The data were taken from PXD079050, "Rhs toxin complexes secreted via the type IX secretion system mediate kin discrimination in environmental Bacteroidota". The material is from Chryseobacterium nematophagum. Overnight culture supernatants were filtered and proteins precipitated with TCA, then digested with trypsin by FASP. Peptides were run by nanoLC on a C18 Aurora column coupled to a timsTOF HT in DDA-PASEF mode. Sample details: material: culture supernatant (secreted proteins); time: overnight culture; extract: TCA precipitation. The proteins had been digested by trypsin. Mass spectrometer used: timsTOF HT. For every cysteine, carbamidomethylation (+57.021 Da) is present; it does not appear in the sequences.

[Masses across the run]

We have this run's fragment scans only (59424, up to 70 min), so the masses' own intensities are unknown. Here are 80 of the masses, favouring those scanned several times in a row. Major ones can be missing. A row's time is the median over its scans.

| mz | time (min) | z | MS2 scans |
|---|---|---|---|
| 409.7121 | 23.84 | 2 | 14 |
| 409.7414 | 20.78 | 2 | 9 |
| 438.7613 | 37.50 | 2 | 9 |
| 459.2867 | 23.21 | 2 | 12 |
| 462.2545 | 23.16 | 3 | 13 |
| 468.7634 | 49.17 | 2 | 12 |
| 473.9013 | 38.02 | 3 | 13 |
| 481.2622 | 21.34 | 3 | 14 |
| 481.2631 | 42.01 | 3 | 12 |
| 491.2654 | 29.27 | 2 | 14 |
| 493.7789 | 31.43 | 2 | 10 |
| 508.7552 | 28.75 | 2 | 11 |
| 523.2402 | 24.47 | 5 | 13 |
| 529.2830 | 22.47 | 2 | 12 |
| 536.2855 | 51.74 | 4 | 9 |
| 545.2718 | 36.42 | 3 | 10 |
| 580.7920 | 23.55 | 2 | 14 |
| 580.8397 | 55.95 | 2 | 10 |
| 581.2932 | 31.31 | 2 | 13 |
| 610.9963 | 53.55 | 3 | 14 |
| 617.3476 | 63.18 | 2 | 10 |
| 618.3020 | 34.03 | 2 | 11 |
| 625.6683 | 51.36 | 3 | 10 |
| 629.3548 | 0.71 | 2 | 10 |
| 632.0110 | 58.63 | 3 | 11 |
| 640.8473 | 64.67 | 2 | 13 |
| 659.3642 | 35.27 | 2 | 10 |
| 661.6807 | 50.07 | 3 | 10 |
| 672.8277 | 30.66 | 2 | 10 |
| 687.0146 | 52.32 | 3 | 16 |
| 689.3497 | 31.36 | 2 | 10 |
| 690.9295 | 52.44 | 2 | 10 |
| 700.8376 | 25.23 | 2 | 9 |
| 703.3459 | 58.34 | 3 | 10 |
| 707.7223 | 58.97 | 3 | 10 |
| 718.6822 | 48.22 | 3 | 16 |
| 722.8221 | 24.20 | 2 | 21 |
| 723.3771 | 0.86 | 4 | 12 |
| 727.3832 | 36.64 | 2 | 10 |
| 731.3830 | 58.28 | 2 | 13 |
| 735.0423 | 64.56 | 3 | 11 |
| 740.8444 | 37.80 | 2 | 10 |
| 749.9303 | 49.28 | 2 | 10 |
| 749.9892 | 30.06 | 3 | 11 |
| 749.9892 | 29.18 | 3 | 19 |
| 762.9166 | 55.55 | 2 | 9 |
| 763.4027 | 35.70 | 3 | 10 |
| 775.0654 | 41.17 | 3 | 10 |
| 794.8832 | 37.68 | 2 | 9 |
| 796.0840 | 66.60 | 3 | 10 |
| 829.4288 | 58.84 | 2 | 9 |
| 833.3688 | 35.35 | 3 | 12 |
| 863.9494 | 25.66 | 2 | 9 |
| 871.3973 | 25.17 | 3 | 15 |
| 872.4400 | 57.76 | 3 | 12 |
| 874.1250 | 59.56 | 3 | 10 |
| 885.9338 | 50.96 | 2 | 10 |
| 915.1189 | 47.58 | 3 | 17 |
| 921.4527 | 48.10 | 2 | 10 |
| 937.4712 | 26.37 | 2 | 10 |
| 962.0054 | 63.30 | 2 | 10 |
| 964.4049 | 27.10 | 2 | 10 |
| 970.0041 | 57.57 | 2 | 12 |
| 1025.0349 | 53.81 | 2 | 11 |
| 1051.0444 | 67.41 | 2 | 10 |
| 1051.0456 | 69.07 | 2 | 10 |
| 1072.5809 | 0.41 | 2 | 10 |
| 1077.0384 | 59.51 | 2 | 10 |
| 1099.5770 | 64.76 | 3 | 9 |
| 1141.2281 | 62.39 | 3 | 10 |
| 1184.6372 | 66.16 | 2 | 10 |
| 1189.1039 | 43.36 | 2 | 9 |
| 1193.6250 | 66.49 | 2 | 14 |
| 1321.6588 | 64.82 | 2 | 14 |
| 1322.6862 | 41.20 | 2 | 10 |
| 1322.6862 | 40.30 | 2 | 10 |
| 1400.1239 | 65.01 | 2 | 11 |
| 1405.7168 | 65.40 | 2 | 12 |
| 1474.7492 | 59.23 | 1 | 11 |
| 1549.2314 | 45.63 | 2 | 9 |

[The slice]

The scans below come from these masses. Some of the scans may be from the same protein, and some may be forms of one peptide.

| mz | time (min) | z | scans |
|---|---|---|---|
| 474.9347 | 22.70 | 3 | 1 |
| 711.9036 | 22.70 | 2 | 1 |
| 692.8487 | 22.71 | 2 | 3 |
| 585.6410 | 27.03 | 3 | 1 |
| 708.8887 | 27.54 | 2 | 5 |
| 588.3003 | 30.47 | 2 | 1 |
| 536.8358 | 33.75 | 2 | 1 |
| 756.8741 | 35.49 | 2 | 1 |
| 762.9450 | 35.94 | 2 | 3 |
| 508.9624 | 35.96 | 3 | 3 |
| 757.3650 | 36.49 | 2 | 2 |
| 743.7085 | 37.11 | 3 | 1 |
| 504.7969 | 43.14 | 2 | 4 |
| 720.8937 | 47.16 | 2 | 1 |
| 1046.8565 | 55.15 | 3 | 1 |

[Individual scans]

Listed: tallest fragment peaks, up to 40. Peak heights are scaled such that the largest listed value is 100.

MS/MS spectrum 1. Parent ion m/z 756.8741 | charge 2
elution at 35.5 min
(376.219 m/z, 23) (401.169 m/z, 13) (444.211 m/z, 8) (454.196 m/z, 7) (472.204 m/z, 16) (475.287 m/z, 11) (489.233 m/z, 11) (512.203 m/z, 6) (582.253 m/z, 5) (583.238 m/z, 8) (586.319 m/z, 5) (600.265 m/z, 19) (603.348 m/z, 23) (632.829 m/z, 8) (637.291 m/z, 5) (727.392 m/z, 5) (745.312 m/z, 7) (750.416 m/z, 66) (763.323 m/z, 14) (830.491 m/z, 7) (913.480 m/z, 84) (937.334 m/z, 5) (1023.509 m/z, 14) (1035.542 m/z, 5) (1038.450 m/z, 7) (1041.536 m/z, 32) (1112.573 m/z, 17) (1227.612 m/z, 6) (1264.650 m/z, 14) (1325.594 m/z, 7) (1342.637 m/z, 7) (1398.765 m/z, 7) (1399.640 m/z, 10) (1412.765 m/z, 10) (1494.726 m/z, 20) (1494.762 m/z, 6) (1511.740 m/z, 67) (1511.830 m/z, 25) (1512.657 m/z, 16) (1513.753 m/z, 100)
Labelled peaks:
376.219: y4
475.287: y5 +V
603.348: y6 +Q
750.416: y7 +F
913.480: y8 +Y
1041.536: y9 +Q
1112.573: y10 +A
1227.612: y11 +D
1342.637: y12 +D
1399.640: y13 +G
401.169: b4
472.204: b5 +A
600.265: b6 +Q
763.323: b7 +Y
1038.450: b9 +FQ
586.319: y6-17
1023.509: y9-18
1325.594: y12-17
454.196: b5-18
582.253: b6-18
583.238: b6-17
745.312: b7-18
444.211: a5
First choice: LGDDAQYFQVSAAK, firm
Source protein: Molecular chaperone GroES (D1632_00595, A0A3M7LG16)

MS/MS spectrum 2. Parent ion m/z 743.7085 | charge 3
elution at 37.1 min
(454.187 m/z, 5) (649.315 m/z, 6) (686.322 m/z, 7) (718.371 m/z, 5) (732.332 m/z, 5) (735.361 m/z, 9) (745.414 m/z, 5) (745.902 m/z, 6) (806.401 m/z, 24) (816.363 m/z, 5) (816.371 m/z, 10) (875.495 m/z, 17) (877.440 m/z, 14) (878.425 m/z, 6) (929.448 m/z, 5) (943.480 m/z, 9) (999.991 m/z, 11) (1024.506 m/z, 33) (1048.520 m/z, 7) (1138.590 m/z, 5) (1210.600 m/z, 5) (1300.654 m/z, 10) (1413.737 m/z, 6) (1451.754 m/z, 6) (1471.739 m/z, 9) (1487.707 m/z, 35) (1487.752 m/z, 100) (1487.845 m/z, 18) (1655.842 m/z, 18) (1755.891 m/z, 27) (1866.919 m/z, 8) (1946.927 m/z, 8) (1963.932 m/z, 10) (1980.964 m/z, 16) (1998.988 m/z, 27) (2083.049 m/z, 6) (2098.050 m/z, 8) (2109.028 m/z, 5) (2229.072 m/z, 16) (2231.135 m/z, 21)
Labelled peaks:
806.401: y7
877.440: y8 +A
1024.506: y9 +F
1300.654: y11 +YI
1413.737: y12 +L
1655.842: y14 +NQ
1998.988: y17 +NQT
999.991: y17^2+
2098.050: y18 +V
816.363: b7
929.448: b8 +L
1866.919: y16-18
1980.964: y17-18
First choice: MVNQTNQLYIFASSDKNQK, good
Source protein: Molecular chaperone GroES (D1632_00595, A0A3M7LG16)

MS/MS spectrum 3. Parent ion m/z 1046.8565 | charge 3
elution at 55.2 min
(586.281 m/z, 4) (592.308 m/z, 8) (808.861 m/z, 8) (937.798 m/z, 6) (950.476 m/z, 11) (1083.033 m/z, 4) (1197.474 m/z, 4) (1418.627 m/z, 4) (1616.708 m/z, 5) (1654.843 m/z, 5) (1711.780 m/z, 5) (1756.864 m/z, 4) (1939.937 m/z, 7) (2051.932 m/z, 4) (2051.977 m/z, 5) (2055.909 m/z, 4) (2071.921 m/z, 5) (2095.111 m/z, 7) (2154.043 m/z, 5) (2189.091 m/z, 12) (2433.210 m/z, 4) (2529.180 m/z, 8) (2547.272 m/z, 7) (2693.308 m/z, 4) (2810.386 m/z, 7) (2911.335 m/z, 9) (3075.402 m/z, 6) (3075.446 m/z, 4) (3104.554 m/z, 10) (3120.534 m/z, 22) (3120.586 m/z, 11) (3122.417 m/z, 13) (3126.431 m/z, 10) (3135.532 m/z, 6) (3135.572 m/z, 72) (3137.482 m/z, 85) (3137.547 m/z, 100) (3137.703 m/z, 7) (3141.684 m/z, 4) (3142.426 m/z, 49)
Labelled peaks:
592.308: y5
950.476: y8 +PFN
2051.932: y18
586.281: b6
2189.091: b20
2433.210: b22 +PF
2547.272: b23 +N
First choice: EIGANTFLLKPFENVDGTNQPFNPANYK, tentative
Source protein: Molecular chaperone GroES (D1632_00595, A0A3M7LG16), if the peptide is right

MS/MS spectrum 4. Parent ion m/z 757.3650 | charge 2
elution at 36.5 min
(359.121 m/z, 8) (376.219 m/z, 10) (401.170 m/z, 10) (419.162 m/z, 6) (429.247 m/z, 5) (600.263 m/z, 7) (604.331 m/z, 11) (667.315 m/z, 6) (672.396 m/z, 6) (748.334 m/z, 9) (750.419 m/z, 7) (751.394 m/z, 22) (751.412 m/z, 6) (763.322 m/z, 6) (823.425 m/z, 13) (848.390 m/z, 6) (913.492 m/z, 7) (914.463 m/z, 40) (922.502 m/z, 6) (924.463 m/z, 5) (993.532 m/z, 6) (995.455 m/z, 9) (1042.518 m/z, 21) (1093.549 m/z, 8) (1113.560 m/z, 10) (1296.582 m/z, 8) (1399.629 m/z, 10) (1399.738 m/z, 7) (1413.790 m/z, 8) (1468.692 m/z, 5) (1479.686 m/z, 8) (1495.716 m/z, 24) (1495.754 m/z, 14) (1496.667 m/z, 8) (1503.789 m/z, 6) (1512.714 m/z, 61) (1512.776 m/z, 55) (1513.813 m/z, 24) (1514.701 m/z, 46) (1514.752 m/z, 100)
Compared with scan 1, this peptide measures about 0.98 Da heavier. Recurring here: that scan's b4, b6, b7 and y4. Shifted by that mass: that scan's y6 to 604.331, y7 to 751.394, y8 to 914.463, y9 to 1042.518, y10 to 1113.560.
Labelled peaks:
376.219: y4
604.331: y6 +Q[Deamidated]V
751.394: y7 +F
914.463: y8 +Y
1042.518: y9 +Q
1113.560: y10 +A
401.170: b4
600.263: b6 +AQ
763.322: b7 +Y
1296.582: b12
359.121: int(GDDA)
First choice: LGDDAQYFQ[Deamidated]VSAAK, good
Source protein: Molecular chaperone GroES (D1632_00595, A0A3M7LG16)

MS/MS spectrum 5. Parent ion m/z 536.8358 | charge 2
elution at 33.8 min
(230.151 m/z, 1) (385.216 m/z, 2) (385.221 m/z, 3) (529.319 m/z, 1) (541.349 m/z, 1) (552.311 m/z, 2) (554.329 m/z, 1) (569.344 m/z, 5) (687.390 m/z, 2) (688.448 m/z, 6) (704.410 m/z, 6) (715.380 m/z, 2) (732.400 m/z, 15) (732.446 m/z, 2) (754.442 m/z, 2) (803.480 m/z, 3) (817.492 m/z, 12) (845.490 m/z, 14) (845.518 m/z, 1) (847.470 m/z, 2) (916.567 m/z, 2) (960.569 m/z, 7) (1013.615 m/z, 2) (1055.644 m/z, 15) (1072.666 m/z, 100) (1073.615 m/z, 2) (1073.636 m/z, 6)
Labelled peaks: nothing assigned
First choice: none found

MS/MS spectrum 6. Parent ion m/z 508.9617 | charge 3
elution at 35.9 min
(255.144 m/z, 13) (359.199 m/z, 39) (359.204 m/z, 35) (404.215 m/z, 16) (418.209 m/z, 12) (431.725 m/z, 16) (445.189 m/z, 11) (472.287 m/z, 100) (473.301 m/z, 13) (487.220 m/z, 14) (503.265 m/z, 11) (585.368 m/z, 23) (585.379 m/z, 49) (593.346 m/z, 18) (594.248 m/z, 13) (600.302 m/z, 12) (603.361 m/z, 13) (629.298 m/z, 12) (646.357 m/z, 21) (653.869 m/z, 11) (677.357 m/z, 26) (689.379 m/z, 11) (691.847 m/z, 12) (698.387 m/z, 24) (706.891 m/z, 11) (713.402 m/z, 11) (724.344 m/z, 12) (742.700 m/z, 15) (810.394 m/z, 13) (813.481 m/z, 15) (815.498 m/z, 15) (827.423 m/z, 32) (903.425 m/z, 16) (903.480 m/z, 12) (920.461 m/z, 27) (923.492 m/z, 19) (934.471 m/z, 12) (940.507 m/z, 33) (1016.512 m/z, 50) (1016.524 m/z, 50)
Labelled peaks:
359.204: y3 +SPR
472.287: y4 +I
585.368: y5 +I
813.481: y7 +DI
827.423: b7
940.507: b8 +I
255.144: y2-17
810.394: b7-17
First choice: ININKEDIIISPR, good
Source protein: Molecular chaperone GroES (D1632_00595, A0A3M7LG16)

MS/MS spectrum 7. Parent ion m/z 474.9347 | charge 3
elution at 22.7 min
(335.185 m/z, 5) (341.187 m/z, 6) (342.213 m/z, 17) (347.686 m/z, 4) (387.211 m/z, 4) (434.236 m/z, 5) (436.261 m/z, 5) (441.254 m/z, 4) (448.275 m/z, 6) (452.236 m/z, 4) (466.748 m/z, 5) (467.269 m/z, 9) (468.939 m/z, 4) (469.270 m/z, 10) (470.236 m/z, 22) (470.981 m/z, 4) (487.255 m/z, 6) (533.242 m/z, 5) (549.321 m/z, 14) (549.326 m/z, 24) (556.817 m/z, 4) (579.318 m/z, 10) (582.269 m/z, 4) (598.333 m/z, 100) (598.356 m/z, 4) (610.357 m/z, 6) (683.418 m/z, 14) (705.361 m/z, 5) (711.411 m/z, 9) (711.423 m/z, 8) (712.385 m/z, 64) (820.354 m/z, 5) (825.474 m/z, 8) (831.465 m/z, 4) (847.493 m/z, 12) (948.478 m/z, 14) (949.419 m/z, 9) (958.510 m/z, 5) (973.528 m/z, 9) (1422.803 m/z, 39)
Labelled peaks:
448.275: y4
549.326: y5 +T
712.385: y6 +Y
825.474: y7 +I
441.254: y11^3+
470.236: b4
598.333: b5 +K
711.411: b6 +I
347.686: y6-18^2+
958.510: b8-17
579.318: b10-18^2+
683.418: a6
468.939: precursor-18^3+
469.270: precursor-17^3+
1422.803: precursor
First choice: TRPDKIYTISTK, good
Source protein: Molecular chaperone GroES (D1632_00595, A0A3M7LG16)

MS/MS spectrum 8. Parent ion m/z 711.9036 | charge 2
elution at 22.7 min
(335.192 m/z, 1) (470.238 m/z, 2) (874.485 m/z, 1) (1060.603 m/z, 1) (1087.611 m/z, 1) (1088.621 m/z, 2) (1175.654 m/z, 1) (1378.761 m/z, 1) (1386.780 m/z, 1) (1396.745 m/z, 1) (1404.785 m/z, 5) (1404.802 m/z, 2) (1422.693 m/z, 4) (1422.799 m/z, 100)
Labelled peaks:
335.192: y3 +STK
470.238: b4
874.485: b7 +KIY
1088.621: b9 +TI
1175.654: b10 +S
1422.799: precursor
First choice: TRPDKIYTISTK, good
Source protein: Molecular chaperone GroES (D1632_00595, A0A3M7LG16)

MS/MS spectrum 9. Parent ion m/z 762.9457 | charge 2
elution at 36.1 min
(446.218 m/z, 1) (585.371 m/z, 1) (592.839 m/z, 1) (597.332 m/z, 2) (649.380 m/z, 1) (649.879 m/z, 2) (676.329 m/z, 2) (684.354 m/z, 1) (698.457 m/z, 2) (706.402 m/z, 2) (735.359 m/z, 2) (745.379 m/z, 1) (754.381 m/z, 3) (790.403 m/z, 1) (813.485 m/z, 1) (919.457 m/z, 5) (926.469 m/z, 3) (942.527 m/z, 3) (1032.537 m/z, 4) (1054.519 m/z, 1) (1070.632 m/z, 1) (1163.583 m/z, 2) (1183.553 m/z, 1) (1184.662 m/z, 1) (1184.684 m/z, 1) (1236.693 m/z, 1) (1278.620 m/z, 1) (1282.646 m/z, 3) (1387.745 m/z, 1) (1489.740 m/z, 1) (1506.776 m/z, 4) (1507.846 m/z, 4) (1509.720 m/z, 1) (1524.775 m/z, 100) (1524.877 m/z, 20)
Labelled peaks:
585.371: y5
698.457: y6 +I
813.485: y7 +D
942.527: y8 +E
1070.632: y9 +K
1184.662: y10 +N
592.839: y10^2+
649.380: y11^2+ +I
706.402: y12^2+ +N
1236.693: b11-17
1524.877: precursor
649.879: y11^2+ 13C
First choice: ININKEDIIISPR, good
Source protein: Molecular chaperone GroES (D1632_00595, A0A3M7LG16)

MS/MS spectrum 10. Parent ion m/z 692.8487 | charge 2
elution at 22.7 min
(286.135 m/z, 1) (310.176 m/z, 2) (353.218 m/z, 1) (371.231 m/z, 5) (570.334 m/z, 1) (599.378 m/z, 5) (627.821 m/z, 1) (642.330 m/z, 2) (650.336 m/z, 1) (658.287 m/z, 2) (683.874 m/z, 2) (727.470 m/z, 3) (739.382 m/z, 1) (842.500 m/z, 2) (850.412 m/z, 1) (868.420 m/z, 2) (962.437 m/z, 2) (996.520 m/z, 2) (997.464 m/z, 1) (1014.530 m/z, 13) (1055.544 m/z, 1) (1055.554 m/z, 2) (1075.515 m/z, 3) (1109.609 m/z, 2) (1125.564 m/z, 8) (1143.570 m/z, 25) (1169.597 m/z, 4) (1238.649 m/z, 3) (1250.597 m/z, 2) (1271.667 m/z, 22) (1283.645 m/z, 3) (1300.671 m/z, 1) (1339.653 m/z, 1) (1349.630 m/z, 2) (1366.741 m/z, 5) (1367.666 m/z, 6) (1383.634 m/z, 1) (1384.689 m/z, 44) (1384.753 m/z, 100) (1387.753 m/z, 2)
Labelled peaks:
310.176: y2 +YK
570.334: y4 +FL
1055.554: y8
1169.597: y9 +N
1283.645: y10 +N
642.330: y10^2+
962.437: b8
1075.515: b9 +L
1384.689: precursor
First choice: TNNNQDKFLYK, good
Source protein: Molecular chaperone GroES (D1632_00595, A0A3M7LG16)

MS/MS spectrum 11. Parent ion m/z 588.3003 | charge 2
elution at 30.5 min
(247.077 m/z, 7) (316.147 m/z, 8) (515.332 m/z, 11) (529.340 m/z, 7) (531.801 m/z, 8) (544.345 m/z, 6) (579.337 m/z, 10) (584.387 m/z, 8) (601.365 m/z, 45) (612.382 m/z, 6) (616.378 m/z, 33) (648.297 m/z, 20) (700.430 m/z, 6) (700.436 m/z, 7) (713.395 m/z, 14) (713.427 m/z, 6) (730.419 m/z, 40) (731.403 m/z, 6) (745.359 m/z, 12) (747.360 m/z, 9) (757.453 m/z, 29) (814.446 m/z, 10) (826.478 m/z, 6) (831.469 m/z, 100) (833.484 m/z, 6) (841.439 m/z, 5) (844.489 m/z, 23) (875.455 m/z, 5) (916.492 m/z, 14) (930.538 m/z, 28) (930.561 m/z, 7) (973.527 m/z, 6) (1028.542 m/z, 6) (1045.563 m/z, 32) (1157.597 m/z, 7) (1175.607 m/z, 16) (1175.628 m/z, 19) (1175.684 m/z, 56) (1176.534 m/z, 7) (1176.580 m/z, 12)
Labelled peaks:
544.345: y5
601.365: y6 +G
700.436: y7 +V
757.453: y8 +G
844.489: y9 +S
973.527: y10 +E
826.478: y9-18
First choice: SDESGVGGLNLK, firm
Source protein: Molecular chaperone GroES (D1632_00595, A0A3M7LG16)
Probable co-eluting peptide: MDVTNTQLVR, 2+, precursor 588.81. Ions: y4 515.332, y5 616.378, y6 730.419, y7 831.469, y8 930.538, y9 1045.563

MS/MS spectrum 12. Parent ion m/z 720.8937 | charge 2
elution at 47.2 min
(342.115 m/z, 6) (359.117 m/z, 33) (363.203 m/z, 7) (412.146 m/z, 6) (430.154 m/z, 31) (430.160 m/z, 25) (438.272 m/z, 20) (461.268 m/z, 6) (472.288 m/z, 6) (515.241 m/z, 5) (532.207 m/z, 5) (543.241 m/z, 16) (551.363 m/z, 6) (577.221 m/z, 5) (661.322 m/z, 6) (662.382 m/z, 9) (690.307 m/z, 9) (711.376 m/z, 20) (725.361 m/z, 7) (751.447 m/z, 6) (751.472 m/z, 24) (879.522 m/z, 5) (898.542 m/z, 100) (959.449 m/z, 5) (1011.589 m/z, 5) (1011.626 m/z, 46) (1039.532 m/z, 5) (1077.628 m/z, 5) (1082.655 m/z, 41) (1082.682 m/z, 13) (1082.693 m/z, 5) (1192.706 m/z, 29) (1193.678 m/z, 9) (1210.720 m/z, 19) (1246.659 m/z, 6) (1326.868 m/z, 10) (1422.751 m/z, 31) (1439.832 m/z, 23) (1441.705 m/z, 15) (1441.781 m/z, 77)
Labelled peaks:
438.272: y3 +YKK
551.363: y4 +I
751.472: y6 +SL
898.542: y7 +F
1011.626: y8 +I
1082.655: y9 +A
1210.720: y10 +Q
359.117: b3 +DDQ
430.154: b4 +A
543.241: b5 +I
690.307: b6 +F
1192.706: y10-18
1193.678: y10-17
412.146: b4-18
First choice: DDQAIFSLIYKK, firm
Source protein: Molecular chaperone GroES (D1632_00595, A0A3M7LG16)

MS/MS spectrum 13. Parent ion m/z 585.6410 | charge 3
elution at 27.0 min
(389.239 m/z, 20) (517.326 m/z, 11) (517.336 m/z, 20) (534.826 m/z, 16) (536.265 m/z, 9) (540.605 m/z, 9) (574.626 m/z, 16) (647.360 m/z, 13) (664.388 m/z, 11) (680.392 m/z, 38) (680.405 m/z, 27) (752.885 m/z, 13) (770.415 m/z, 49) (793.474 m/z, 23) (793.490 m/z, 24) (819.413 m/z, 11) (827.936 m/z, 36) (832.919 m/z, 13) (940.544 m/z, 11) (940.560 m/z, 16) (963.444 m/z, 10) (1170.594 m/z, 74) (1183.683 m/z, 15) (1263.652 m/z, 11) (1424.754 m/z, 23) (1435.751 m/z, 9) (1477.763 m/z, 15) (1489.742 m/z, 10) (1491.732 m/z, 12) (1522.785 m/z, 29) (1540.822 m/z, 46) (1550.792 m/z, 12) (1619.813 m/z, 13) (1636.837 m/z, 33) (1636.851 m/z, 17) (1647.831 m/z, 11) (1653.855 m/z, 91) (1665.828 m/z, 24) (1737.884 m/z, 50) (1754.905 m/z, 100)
Against scan 10, the neutral mass is about 370.22 Da heavier. Shifted by that mass: that scan's y2 to 680.392 (y5 here), y4 to 940.544 (y7 here), y10 to 1653.855 (y13 here).
Labelled peaks:
389.239: y3 +IEK
517.336: y4 +K
680.392: y5 +Y
793.474: y6 +L
940.544: y7 +F
534.826: y8^2+ +K
1183.683: y9 +D
770.415: y12^2+ +NNQ
1653.855: y13 +N
647.360: y10-18^2+
1522.785: y12-17
1636.837: y13-17
1754.905: precursor
First choice: TNNNQDKFLYKIEK, firm
Source protein: Molecular chaperone GroES (D1632_00595, A0A3M7LG16)

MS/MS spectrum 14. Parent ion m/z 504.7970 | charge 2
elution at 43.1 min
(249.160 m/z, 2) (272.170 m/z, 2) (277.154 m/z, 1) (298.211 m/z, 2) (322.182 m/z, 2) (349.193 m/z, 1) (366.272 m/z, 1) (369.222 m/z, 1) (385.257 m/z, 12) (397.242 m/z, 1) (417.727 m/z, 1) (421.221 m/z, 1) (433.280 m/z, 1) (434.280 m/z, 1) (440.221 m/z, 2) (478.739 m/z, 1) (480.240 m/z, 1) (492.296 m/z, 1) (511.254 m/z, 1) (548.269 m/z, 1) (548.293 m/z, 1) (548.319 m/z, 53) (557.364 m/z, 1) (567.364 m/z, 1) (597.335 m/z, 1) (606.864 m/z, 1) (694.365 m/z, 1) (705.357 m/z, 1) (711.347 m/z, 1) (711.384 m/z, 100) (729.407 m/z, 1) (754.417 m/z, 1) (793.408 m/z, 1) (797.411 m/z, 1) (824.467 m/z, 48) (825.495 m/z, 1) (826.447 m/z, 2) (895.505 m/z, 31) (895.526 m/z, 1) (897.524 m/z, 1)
Labelled peaks:
272.170: y2 +PR
385.257: y3 +L
548.319: y4 +Y
711.384: y5 +Y
824.467: y6 +L
895.505: y7 +A
298.211: b3 +LAL
249.160: int(LY-28)
277.154: int(LY)
440.221: int(LYY)
511.254: int(ALYY)
First choice: LALYYLPR, firm
Source protein: Molecular chaperone GroES (D1632_00595, A0A3M7LG16)

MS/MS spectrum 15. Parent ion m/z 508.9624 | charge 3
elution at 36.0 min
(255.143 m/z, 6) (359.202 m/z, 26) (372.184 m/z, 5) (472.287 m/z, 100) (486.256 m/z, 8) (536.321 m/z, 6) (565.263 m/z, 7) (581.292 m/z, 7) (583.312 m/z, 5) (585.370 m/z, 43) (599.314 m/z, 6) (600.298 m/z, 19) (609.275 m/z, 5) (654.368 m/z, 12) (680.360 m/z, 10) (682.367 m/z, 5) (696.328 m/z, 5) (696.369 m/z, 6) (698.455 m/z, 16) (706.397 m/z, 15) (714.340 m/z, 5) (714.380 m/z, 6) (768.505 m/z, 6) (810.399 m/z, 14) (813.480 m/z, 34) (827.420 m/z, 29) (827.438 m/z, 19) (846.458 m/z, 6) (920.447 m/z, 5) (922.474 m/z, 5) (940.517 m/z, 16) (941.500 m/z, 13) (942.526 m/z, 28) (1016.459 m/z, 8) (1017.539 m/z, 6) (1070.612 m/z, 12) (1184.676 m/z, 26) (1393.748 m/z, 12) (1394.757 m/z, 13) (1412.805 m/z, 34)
Same precursor as scan 6 and at about the same time. The peaks in common include that scan's b7, b8, y3, y4, y5 and y7.
Labelled peaks:
359.202: y3 +SPR
472.287: y4 +I
585.370: y5 +I
698.455: y6 +I
813.480: y7 +D
942.526: y8 +E
1070.612: y9 +K
1184.676: y10 +N
706.397: y12^2+ +NI
827.420: b7
940.517: b8 +I
255.143: y2-17
1394.757: y12-17
810.399: b7-17
372.184: int(NKE)
486.256: int(KEDI)
First choice: ININKEDIIISPR, firm
Source protein: Molecular chaperone GroES (D1632_00595, A0A3M7LG16)

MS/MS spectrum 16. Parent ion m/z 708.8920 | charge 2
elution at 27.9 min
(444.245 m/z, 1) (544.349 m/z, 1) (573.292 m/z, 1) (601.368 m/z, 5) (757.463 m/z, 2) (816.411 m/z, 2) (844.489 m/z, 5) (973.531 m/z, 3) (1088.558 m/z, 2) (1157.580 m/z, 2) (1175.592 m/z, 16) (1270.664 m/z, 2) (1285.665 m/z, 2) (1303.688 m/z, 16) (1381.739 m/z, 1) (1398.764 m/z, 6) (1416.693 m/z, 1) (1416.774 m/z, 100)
Compared with scan 11, this peptide measures about 241.18 Da heavier. Shared peaks include that scan's y5, y6, y8, y9 and y10.
Labelled peaks:
544.349: y5
601.368: y6 +G
757.463: y8 +GV
844.489: y9 +S
973.531: y10 +E
1088.558: y11 +D
1175.592: y12 +S
1303.688: y13 +K
444.245: b4
573.292: b5 +E
816.411: b8 +SGV
1157.580: b12
1270.664: b13 +L
1285.665: y13-18
1416.774: precursor
First choice: IKSDESGVGGLNLK, firm
Source protein: Molecular chaperone GroES (D1632_00595, A0A3M7LG16)

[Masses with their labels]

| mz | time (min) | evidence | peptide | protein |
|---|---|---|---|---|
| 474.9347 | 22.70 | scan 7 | TRPDKIYTISTK | Molecular chaperone GroES (A0A3M7LG16) |
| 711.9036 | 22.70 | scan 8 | TRPDKIYTISTK | Molecular chaperone GroES (A0A3M7LG16) |
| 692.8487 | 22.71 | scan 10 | TNNNQDKFLYK | Molecular chaperone GroES (A0A3M7LG16) |
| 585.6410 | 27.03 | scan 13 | TNNNQDKFLYKIEK | Molecular chaperone GroES (A0A3M7LG16) |
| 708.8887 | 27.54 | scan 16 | IKSDESGVGGLNLK | Molecular chaperone GroES (A0A3M7LG16) |
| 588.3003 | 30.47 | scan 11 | SDESGVGGLNLK | Molecular chaperone GroES (A0A3M7LG16) |
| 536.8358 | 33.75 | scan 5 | not assigned | - |
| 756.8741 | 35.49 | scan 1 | LGDDAQYFQVSAAK | Molecular chaperone GroES (A0A3M7LG16) |
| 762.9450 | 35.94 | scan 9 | ININKEDIIISPR | Molecular chaperone GroES (A0A3M7LG16) |
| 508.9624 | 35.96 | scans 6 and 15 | ININKEDIIISPR | Molecular chaperone GroES (A0A3M7LG16) |
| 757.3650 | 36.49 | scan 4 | LGDDAQYFQ[Deamidated]VSAAK | Molecular chaperone GroES (A0A3M7LG16) |
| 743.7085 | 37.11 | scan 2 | MVNQTNQLYIFASSDKNQK | Molecular chaperone GroES (A0A3M7LG16) |
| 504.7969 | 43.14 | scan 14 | LALYYLPR | Molecular chaperone GroES (A0A3M7LG16) |
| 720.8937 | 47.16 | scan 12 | DDQAIFSLIYKK | Molecular chaperone GroES (A0A3M7LG16) |
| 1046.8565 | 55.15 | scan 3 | EIGANTFLLKPFENVDGTNQPFNPANYK (uncertain) | Molecular chaperone GroES (A0A3M7LG16), if the peptide is right |

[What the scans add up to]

- Scans 1, 2, 4, 6, 7, 8, 9, 10, 11, 12, 13, 14, 15 and 16: 10 peptides of Molecular chaperone GroES (D1632_00595, A0A3M7LG16). These scans cover residues 29-42, 61-72, 103-110, 113-144, 151-162 and 175-202 of its 230 residues. Scan 3 may belong here too.